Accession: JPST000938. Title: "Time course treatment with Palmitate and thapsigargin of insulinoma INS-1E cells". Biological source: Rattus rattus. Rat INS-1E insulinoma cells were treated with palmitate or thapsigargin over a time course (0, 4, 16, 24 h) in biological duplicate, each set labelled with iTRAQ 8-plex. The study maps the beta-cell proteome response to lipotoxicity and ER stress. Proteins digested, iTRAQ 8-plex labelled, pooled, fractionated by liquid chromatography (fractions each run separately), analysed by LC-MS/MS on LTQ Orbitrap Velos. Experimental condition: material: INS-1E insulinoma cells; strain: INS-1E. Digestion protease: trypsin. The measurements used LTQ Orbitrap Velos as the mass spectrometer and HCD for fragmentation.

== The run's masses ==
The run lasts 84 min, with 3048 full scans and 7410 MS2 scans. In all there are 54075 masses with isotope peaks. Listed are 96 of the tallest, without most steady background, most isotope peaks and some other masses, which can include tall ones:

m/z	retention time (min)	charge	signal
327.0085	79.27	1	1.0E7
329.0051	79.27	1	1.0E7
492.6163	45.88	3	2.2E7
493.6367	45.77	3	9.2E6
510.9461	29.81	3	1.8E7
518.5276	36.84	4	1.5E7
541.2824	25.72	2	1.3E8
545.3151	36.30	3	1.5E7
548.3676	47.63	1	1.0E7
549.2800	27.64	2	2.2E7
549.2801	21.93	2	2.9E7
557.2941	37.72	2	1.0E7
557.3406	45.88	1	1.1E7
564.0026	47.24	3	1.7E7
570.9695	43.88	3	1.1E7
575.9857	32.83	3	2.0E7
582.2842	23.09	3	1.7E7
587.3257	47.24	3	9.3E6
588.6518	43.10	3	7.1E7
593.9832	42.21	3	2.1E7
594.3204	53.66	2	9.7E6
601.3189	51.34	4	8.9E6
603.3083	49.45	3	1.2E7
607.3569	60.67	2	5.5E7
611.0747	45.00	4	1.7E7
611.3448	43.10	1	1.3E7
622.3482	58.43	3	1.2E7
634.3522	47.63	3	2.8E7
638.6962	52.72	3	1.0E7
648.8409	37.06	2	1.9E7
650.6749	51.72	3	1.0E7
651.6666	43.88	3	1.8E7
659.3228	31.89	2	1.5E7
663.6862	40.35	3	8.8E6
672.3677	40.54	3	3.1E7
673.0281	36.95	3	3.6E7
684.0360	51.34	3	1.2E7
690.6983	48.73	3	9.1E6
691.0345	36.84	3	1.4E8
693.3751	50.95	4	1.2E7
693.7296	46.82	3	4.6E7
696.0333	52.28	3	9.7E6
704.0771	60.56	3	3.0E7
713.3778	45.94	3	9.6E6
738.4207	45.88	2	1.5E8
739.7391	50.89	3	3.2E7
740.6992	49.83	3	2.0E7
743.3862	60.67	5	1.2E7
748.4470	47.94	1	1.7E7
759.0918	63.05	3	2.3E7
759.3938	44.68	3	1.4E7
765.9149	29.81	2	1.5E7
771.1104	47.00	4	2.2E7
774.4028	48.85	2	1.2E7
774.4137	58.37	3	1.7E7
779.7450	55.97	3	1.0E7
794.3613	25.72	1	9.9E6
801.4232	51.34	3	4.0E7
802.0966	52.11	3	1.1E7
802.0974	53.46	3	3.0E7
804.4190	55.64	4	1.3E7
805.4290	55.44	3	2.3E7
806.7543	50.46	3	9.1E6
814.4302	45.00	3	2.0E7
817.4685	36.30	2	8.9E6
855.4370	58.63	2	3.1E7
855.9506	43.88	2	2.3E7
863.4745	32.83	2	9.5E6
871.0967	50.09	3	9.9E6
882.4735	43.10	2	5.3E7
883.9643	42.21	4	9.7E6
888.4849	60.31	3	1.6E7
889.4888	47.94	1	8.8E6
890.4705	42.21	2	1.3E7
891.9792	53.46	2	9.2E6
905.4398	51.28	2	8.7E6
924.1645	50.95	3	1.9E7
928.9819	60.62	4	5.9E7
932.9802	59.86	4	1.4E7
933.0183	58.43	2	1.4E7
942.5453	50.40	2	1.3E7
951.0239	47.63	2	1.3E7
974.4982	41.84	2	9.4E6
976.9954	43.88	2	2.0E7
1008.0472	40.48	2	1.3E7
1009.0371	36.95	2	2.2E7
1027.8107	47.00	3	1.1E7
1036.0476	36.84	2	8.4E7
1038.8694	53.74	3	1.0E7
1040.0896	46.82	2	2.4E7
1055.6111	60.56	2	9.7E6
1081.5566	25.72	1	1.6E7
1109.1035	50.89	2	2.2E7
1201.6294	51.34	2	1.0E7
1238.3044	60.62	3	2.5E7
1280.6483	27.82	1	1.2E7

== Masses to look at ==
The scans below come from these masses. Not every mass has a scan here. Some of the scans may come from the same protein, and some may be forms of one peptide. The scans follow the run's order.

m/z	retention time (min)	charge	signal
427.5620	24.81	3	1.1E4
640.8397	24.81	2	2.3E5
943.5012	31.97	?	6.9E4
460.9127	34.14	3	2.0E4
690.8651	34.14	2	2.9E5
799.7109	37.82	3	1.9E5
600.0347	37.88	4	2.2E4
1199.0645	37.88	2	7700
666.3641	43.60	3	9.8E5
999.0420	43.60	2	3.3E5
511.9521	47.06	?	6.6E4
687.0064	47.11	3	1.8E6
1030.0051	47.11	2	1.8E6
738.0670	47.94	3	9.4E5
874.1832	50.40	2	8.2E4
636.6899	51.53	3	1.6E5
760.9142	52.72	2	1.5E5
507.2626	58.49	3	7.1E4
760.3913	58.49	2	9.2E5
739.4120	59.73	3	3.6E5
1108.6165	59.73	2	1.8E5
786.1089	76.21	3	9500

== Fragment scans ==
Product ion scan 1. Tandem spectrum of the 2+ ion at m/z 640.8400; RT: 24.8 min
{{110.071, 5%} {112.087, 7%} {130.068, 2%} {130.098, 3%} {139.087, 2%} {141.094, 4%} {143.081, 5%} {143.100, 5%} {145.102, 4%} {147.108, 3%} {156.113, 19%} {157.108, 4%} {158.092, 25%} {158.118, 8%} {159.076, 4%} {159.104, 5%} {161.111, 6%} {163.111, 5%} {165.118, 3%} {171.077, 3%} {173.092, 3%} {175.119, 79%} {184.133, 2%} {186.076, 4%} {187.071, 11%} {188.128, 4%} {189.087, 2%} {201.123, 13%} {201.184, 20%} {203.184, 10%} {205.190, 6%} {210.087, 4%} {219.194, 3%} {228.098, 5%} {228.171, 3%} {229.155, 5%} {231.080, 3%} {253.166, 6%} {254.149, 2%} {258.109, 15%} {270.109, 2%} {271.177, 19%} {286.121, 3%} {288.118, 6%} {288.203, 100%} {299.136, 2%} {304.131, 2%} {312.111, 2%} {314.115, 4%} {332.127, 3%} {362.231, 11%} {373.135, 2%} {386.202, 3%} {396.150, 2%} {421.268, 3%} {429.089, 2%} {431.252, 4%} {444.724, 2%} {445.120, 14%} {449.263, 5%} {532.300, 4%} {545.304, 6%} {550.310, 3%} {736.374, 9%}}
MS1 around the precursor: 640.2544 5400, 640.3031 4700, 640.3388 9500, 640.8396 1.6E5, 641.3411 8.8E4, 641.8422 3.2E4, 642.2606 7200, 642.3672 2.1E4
Fragment matches: y1 175.119; y2 288.203; y5 545.304; b1 362.231; b2 449.263; b3 550.310; b5 736.374; y1-H2O 157.108; y1-NH3 158.092; y2-NH3 271.177; y3-NH3 386.202; b2-H2O 431.252; b3-H2O 532.300; a2 421.268; AA internal 143.081; AD-CO internal 159.076; ST-H2O internal 171.077; TA internal 173.092; AD internal 187.071; ST internal 189.087; ADA internal 258.109; TAD-H2O internal 270.109; TAD internal 288.118; DAAD internal 373.135; R-NH3 immonium 112.087
Rank 1: [+304.2054]-GSTADAADLR, confident
Source protein: Ankyrin repeat domain 52 (Ankrd52, D4ACT4, Rattus norvegicus)

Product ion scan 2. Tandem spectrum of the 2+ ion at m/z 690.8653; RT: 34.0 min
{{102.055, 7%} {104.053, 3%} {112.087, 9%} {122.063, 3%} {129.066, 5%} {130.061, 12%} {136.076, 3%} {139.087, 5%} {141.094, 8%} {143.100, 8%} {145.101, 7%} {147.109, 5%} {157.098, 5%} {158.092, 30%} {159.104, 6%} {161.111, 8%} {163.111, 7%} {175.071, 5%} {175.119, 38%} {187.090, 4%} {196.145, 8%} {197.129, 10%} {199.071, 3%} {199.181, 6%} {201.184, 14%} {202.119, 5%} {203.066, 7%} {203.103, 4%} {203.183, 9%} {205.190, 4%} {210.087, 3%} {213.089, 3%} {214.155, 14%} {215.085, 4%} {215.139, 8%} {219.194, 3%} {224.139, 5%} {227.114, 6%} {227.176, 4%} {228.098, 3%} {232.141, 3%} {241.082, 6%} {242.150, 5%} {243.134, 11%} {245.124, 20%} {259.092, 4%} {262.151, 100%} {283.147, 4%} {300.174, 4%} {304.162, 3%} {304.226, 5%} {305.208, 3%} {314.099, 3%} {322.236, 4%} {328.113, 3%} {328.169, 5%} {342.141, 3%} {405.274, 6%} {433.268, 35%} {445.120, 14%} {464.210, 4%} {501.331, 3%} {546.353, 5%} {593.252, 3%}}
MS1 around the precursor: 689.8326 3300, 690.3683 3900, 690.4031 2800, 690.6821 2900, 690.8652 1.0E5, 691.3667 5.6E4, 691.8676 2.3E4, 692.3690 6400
Fragment matches: y1 175.119; y2 262.151; y4 464.210; y5 593.252; b1 433.268; b2 546.353; y1-NH3 158.092; y2-NH3 245.124; a1 405.274; SD-CO internal 175.071; IL-CO internal 199.181; SD internal 203.066; LE-CO internal 215.139; IL internal 227.176; EE-H2O internal 241.082; LE internal 243.134; EE internal 259.092; E immonium 102.055; R-NH3 immonium 112.087; intact tag 305.208
Rank 1: [+304.2054]-QILEESDSR, confident
Source protein: Zinc transporter (Slc30a5, A6I5B5, Rattus norvegicus)

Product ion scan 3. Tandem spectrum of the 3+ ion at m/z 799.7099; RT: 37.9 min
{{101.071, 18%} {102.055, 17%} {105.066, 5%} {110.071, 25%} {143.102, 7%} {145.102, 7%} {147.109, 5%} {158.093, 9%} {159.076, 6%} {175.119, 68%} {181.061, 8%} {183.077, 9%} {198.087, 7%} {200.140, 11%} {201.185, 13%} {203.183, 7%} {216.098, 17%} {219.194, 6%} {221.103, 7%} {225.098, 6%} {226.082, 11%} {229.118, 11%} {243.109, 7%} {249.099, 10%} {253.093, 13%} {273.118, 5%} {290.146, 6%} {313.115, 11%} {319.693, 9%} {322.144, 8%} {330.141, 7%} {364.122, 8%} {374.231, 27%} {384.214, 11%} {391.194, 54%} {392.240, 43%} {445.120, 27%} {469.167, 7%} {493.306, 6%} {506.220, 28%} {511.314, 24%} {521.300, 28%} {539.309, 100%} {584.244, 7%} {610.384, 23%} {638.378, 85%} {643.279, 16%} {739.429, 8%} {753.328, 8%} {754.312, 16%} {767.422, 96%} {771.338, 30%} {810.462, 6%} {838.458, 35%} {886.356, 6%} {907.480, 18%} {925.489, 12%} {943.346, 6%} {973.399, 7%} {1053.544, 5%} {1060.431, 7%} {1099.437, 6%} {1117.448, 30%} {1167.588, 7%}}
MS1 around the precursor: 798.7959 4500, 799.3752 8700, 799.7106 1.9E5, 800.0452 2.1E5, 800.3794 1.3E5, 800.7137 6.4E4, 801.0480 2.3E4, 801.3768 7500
Fragment matches: y1 175.119; y2 290.146; y3 391.194; y4 506.220; y5 643.279; y5^2 322.144; y6 771.338; y7 886.356; y8 973.399; y9 1060.431; y10 1117.448; b1 392.240; b2 539.309; b3 638.378; b4 767.422; b5 838.458; b6 925.489; b7 1053.544; b8 1167.588; y1-NH3 158.093; y2-NH3 273.118; y6-H2O 753.328; y6-NH3 754.312; y10-H2O 1099.437; b2-H2O 521.300; b6-H2O 907.480; a2 511.314; a3 610.384; a4 739.429; a5 810.462; AS internal 159.076; SQ-H2O internal 198.087; SQ internal 216.098; HD-CO internal 225.098; VE internal 229.118; QN internal 243.109; HD internal 253.093; SQN internal 330.141; HDTD internal 469.167; Q immonium 101.071; E immonium 102.055; H immonium 110.071
Rank 1: [+304.2054]-SFVEASQNIGSSDQHDTDR, confident
Source protein: UDP-glucose:glycoprotein glucosyltransferase 1 (Uggt1, Q9JLA3, Rattus norvegicus)

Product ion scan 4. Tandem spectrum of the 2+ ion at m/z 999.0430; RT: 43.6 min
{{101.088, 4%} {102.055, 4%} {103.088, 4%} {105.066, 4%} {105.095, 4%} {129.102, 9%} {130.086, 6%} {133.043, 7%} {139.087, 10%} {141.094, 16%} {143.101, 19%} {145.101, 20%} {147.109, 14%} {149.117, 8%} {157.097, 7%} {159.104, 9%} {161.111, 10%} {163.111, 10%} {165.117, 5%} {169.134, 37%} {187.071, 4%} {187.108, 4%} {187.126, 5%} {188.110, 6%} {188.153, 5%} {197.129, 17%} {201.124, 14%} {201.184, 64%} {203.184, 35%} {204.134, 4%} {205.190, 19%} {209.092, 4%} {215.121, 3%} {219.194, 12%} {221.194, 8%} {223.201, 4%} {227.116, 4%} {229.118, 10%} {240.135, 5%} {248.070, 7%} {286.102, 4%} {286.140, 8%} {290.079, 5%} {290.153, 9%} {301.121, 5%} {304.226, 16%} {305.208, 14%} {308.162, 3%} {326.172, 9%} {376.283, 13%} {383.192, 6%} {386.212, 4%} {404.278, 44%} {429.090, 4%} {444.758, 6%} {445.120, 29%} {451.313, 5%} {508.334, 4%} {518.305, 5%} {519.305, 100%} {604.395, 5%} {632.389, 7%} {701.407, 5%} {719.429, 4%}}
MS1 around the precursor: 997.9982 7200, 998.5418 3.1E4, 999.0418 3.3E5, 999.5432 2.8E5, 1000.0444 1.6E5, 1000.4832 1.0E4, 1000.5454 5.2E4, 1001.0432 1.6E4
Fragment matches: y1 451.313; y2 508.334; b1 404.278; b2 519.305; b3 632.389; b4 719.429; b4-H2O 701.407; a1 376.283; a3 604.395; VEG internal 286.140; EPV-H2O internal 308.162; EPV internal 326.172; PVEG internal 383.192; E immonium 102.055; C(cam) immonium 133.043; intact tag 305.208
Rank 1: [+304.2054]-VDISC[+57.0215]EPVEGVGK[+304.2054], confident
Source protein: TP53-binding protein 1 (Tp53bp1, F1M842, Rattus norvegicus)

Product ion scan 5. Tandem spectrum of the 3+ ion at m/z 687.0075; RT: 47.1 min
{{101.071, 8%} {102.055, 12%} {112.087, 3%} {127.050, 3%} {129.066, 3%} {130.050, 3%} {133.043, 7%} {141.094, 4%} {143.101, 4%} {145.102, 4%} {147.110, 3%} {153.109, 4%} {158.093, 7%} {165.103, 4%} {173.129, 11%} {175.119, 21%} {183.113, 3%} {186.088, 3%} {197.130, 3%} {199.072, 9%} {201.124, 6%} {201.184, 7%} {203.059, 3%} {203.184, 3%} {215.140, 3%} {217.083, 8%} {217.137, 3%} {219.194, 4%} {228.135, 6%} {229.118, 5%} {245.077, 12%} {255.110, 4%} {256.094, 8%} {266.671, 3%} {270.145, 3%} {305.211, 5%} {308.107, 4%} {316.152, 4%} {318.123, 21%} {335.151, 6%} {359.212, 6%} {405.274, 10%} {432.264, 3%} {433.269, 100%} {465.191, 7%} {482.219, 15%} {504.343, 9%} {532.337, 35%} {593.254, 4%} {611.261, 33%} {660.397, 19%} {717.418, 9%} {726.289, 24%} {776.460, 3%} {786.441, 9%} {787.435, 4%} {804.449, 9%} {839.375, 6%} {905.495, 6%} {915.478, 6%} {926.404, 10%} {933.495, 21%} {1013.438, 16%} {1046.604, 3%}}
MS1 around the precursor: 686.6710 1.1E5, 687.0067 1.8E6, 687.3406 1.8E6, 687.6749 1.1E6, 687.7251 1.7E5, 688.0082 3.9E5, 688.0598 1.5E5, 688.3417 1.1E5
Fragment matches: y1 175.119; y2 335.151; y3 482.219; y4 611.261; y5 726.289; y6 839.375; y7 926.404; y8 1013.438; b1 433.269; b2 532.337; b3 660.397; b4 717.418; b5 804.449; b6 933.495; y1-NH3 158.093; y2-NH3 318.123; y3-NH3 465.191; y4-H2O 593.254; b5-H2O 786.441; b5-NH3 787.435; b6-H2O 915.478; a1 405.274; a2 504.343; a5 776.460; a6 905.495; IS-CO internal 173.129; IS-H2O internal 183.113; QG internal 186.088; SE-H2O internal 199.072; IS internal 201.124; SE internal 217.083; VQ internal 228.135; ID internal 229.118; DE internal 245.077; FC[+57.0215] internal 308.107; SID internal 316.152; Q immonium 101.071; E immonium 102.055; R-NH3 immonium 112.087; C(cam) immonium 133.043; intact tag 305.211
Rank 1: [+304.2054]-QVQGSEISSIDEFC[+57.0215]R, confident
Source protein: Vacuolar protein sorting-associated protein 28 homolog (Vps28, B5DEN9, Rattus norvegicus)

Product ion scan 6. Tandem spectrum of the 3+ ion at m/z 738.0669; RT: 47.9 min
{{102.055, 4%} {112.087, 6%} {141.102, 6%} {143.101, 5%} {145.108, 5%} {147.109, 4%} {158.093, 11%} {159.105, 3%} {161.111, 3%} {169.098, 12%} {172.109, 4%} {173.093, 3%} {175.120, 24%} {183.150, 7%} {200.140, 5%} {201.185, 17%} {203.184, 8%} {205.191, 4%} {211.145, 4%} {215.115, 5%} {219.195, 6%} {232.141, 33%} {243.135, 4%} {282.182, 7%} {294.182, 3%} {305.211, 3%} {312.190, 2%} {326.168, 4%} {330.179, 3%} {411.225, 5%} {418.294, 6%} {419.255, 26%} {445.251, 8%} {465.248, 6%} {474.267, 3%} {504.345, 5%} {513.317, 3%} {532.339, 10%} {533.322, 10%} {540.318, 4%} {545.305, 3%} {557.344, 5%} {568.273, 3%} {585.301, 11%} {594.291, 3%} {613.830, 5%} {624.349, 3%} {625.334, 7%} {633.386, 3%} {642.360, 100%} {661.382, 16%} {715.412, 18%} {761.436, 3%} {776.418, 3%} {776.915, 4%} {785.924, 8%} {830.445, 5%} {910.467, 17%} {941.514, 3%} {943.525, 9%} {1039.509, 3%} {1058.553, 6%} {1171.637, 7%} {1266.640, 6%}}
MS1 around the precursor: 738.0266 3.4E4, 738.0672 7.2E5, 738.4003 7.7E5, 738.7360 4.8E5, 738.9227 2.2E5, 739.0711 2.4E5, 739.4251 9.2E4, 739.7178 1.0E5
Fragment matches: y1 175.120; y2 232.141; y4 474.267; y5 545.305; y6 642.360; y9 941.514; y11^2 613.830; y14^2 776.418; b1 419.255; b2 532.339; b3 661.382; b11^2 785.924; y1-NH3 158.093; y2-NH3 215.115; y6-H2O 624.349; y6-NH3 625.334; b11-H2O^2 776.915; a2 504.345; a3 633.386; PA-CO internal 141.102; PA internal 169.098; PL-CO internal 183.150; PL internal 211.145; LE internal 243.135; PAL internal 282.182; PLD internal 326.168; PALE internal 411.225; E immonium 102.055; R-NH3 immonium 112.087; intact tag 305.211
Rank 1: [+304.2054]-NLEPLDREAIDPALEGR, confident
Source protein: Cadherin-related family member 2 (Cdhr2, D3ZAN2, Rattus norvegicus)
Probable second peptide in the scan: [+304.2054]-LDIDSAPITAR (2+, m/z 738.42): b2 533.322; y5 557.344; y7 715.412; b4 761.436; y8 830.445; y9 943.525; y10 1058.553

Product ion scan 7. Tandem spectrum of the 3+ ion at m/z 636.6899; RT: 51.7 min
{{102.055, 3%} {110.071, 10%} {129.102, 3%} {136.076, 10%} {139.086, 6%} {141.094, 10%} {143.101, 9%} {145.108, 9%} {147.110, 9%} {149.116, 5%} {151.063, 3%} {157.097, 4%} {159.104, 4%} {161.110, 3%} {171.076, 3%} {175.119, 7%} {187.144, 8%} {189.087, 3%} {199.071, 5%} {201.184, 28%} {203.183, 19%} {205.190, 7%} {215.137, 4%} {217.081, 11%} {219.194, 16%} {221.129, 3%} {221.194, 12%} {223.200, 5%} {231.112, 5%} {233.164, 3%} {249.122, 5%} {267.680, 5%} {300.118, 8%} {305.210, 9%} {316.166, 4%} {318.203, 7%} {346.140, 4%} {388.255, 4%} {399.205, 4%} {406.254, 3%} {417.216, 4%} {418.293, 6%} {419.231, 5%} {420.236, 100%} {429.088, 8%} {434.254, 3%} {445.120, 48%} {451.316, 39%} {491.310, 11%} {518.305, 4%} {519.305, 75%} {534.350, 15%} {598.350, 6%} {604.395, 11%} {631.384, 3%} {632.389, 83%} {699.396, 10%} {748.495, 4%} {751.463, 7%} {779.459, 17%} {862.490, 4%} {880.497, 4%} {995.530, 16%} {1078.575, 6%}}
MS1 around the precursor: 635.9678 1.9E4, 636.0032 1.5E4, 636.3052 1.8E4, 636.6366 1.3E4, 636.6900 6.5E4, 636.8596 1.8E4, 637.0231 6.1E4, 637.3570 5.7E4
Fragment matches: y1 451.316; y2 598.350; y3 699.396; b1 420.236; b2 519.305; b3 632.389; b4 779.459; b5 880.497; b6 995.530; y2-CH4SO 534.350; b5-H2O 862.490; b7-H2O 1078.575; a2 491.310; a3 604.395; a4 751.463; TI-CO internal 187.144; TD-CO internal 189.087; TD-H2O internal 199.071; TI internal 215.137; TD internal 217.081; FT-CO internal 221.129; FT-H2O internal 231.112; FT internal 249.122; intact tag 305.210
Rank 1: [+304.2054]-DVLFTDTITM[+15.9949]K[+304.2054], confident
Source protein: RPTOR independent companion of MTOR, complex 2 (Rictor, A0A8I5ZNG4, Rattus norvegicus)

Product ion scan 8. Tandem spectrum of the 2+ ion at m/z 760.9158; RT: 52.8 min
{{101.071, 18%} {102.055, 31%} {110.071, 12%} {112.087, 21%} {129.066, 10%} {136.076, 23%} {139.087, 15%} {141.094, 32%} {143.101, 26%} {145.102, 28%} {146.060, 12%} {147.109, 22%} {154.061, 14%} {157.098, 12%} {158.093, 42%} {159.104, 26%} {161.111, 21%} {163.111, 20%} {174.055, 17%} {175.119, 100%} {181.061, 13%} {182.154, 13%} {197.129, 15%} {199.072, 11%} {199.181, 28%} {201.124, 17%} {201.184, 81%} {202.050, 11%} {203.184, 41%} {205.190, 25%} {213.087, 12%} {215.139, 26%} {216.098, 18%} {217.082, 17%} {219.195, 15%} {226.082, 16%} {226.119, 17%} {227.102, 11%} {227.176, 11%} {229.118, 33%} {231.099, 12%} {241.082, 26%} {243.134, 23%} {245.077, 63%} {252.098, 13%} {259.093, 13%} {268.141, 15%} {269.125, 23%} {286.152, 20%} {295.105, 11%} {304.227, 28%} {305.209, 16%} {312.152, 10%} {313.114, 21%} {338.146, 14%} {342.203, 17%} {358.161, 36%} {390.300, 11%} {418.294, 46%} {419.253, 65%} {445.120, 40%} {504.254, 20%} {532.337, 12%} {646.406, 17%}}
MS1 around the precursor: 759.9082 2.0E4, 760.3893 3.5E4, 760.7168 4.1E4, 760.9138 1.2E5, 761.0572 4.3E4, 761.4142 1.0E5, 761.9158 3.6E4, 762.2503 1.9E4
Fragment matches: y1 175.119; y4 504.254; b1 418.294; b3 646.406; y1-NH3 158.093; y2-NH3 286.152; a1 390.300; Q immonium 101.071; E immonium 102.055; R-NH3 immonium 112.087; intact tag 305.209
Rank 1: [+304.2054]-LIDELENSQR, fairly confident
Source protein: Kinesin-like protein KIF21B (Kif21b, F1M5N7, Rattus norvegicus)

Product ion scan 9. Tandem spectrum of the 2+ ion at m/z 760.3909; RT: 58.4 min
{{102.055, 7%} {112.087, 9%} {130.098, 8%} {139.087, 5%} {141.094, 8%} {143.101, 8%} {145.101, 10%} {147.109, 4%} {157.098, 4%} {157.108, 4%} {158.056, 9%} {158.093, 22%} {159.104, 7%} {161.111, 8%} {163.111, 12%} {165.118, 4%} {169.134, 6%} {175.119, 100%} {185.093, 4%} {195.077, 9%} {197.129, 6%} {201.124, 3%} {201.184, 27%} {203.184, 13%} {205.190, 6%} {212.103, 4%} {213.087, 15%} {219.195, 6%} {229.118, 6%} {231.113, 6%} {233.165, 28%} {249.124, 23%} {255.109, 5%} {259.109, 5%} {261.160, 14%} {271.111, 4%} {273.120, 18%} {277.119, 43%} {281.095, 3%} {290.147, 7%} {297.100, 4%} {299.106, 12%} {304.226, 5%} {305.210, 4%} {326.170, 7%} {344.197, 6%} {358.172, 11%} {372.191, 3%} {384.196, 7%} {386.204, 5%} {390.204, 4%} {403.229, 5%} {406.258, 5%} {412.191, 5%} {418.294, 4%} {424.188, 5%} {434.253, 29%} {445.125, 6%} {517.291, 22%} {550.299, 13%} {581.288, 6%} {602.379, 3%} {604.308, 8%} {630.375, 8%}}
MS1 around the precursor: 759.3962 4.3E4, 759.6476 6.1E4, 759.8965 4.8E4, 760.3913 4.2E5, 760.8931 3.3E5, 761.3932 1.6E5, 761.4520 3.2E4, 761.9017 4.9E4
Fragment matches: y1 175.119; y2 290.147; y3 403.229; y4 550.299; b1 434.253; b2 581.288; y1-H2O 157.108; y1-NH3 158.093; y2-NH3 273.120; y3-NH3 386.204; b2-CH4SO 517.291; b3-CH4SO 630.375; a1 406.258; LFE-H2O internal 372.191; LFE internal 390.204; FEF internal 424.188; E immonium 102.055; R-NH3 immonium 112.087; intact tag 305.210
Rank 1: [+304.2054]-EM[+15.9949]LFEFIDR, confident
Source protein: mRNA-capping enzyme (Rngtt, A6IIL7, Rattus norvegicus)

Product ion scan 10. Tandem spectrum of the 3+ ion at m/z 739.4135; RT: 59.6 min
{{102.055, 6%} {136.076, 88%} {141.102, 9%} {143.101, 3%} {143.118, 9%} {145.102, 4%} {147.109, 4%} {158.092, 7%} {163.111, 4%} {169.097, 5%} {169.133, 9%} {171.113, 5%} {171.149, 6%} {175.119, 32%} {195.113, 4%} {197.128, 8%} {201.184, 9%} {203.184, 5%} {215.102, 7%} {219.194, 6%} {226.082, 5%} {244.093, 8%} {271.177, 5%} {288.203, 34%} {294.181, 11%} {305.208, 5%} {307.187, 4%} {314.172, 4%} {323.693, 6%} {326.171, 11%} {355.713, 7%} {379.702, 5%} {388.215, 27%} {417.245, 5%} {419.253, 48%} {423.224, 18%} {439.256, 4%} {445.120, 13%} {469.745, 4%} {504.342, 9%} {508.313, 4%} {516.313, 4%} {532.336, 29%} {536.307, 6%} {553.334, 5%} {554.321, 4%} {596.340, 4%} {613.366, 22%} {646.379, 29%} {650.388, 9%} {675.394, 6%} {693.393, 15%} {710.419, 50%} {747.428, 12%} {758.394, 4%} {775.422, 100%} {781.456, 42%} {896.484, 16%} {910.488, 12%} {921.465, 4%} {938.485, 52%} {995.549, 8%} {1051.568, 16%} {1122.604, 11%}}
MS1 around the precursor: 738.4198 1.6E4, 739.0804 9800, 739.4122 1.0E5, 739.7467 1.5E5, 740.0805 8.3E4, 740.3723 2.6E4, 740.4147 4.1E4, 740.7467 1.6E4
Fragment matches: y1 175.119; y2 288.203; y3 417.245; y4 516.313; y5 613.366; y5^2 307.187; y6 710.419; y6^2 355.713; y7 781.456; y8 896.484; y9 995.549; b1 419.253; b2 532.336; b3 646.379; b4 775.422; b5 938.485; b6 1051.568; b7 1122.604; y1-NH3 158.092; y2-NH3 271.177; y5-NH3 596.340; y6-NH3 693.393; b4-NH3 758.394; b5-NH3 921.465; a2 504.342; a4 747.428; a5 910.488; AP-CO internal 141.102; AV-CO internal 143.118; AP internal 169.097; PV-CO internal 169.133; AV internal 171.113; PP internal 195.113; PV internal 197.128; VD internal 215.102; NE-H2O internal 226.082; NE internal 244.093; PPV internal 294.181; VVD internal 314.172; PVE internal 326.171; PPVE internal 423.224; PVEL internal 439.256; PPVEL internal 536.307; E immonium 102.055; Y immonium 136.076; intact tag 305.208
Rank 1: [+304.2054]-NINEYLAVVDAPPVELR, confident
Source protein: FAD-dependent oxidoreductase domain-containing protein 1 (Foxred1, A6JYJ8, Rattus norvegicus)

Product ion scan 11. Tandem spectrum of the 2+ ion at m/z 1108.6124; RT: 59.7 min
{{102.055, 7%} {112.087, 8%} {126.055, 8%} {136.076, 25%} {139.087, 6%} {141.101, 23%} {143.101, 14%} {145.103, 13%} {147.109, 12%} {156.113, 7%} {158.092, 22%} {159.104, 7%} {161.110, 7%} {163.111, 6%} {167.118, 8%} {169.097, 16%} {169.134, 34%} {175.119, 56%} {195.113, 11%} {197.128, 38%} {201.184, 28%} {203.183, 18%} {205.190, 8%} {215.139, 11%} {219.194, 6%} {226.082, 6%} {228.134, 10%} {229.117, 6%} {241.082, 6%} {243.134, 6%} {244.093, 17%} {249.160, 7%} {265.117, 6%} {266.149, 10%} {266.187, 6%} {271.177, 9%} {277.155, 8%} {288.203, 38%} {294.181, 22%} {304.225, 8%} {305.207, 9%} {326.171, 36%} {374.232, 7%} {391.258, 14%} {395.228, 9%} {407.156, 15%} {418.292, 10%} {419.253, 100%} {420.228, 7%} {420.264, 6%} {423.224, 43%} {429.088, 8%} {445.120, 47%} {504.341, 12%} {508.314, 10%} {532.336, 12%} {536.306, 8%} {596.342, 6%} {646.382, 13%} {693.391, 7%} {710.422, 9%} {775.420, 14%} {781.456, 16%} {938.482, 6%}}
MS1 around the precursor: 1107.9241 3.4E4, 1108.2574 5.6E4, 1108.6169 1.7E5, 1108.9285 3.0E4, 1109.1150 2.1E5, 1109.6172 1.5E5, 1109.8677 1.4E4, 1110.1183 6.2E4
Same neutral mass as scan 10, at another charge and at about the same time. Recurring here: scan 10's b2, b3, b4, b5, y1, y2, y6 and y7.
Fragment matches: y1 175.119; y2 288.203; y6 710.422; y7 781.456; b1 419.253; b2 532.336; b3 646.382; b4 775.420; b5 938.482; y1-NH3 158.092; y2-NH3 271.177; y5-NH3 596.342; y6-NH3 693.391; a1 391.258; a2 504.341; APP internal 266.149; PPV internal 294.181; PVE internal 326.171; NEY internal 407.156; PPVE internal 423.224; PPVEL internal 536.306; E immonium 102.055; R-NH3 immonium 112.087; Y immonium 136.076; intact tag 305.207
Rank 1: [+304.2054]-NINEYLAVVDAPPVELR, confident
Source protein: FAD-dependent oxidoreductase domain-containing protein 1 (Foxred1, A6JYJ8, Rattus norvegicus)

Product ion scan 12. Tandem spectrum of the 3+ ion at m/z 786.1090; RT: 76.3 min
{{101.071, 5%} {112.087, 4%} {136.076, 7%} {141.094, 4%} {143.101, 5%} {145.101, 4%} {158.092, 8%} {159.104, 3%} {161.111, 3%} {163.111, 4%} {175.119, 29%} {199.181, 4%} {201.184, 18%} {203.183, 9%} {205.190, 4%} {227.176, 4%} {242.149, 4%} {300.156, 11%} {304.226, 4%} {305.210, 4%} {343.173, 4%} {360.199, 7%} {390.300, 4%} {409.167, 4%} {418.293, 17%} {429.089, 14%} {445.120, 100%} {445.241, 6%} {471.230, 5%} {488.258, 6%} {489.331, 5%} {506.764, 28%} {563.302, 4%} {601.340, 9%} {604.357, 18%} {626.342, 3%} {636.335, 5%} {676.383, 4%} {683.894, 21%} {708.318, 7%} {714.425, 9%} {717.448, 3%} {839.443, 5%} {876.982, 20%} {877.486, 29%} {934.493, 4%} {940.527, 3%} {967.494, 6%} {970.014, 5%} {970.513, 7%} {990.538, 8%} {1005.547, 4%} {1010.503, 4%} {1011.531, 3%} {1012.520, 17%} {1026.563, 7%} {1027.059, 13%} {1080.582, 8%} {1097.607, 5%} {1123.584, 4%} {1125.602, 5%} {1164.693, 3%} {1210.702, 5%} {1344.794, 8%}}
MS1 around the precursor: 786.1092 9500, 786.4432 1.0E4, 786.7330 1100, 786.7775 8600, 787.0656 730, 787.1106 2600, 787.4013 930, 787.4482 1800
Fragment matches: no ion series assigned
Rank 1: none found

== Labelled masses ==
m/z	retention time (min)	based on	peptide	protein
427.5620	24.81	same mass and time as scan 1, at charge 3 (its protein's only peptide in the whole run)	[+304.2054]-GSTADAADLR	Ankrd52 (rests on one peptide)
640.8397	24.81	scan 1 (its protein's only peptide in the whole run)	[+304.2054]-GSTADAADLR	Ankrd52 (rests on one peptide)
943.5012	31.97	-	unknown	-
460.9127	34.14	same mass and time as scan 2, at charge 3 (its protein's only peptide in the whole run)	[+304.2054]-QILEESDSR	Slc30a5 (rests on one peptide)
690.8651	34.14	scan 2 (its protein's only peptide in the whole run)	[+304.2054]-QILEESDSR	Slc30a5 (rests on one peptide)
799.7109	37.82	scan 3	[+304.2054]-SFVEASQNIGSSDQHDTDR	Uggt1
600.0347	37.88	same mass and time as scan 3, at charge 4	[+304.2054]-SFVEASQNIGSSDQHDTDR	Uggt1
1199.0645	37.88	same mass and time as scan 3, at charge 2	[+304.2054]-SFVEASQNIGSSDQHDTDR	Uggt1
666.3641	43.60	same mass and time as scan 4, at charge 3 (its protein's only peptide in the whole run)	[+304.2054]-VDISC[+57.0215]EPVEGVGK[+304.2054]	Tp53bp1 (rests on one peptide)
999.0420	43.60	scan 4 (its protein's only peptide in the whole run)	[+304.2054]-VDISC[+57.0215]EPVEGVGK[+304.2054]	Tp53bp1 (rests on one peptide)
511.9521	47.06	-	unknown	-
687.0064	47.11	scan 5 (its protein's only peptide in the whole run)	[+304.2054]-QVQGSEISSIDEFC[+57.0215]R	Vps28 (rests on one peptide)
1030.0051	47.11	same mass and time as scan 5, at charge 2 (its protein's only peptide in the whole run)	[+304.2054]-QVQGSEISSIDEFC[+57.0215]R	Vps28 (rests on one peptide)
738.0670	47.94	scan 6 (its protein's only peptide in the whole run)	[+304.2054]-NLEPLDREAIDPALEGR	Cdhr2 (rests on one peptide)
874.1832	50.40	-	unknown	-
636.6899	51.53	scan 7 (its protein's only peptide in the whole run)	[+304.2054]-DVLFTDTITM[+15.9949]K[+304.2054]	Rictor (rests on one peptide)
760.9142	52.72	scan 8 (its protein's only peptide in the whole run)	[+304.2054]-LIDELENSQR	Kif21b (rests on one peptide)
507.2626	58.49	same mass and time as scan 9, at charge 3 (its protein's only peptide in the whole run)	[+304.2054]-EM[+15.9949]LFEFIDR	Rngtt (rests on one peptide)
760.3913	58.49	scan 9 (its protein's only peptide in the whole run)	[+304.2054]-EM[+15.9949]LFEFIDR	Rngtt (rests on one peptide)
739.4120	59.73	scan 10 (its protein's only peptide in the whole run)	[+304.2054]-NINEYLAVVDAPPVELR	Foxred1 (rests on one peptide)
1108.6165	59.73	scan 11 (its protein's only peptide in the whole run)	[+304.2054]-NINEYLAVVDAPPVELR	Foxred1 (rests on one peptide)
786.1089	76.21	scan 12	unknown	-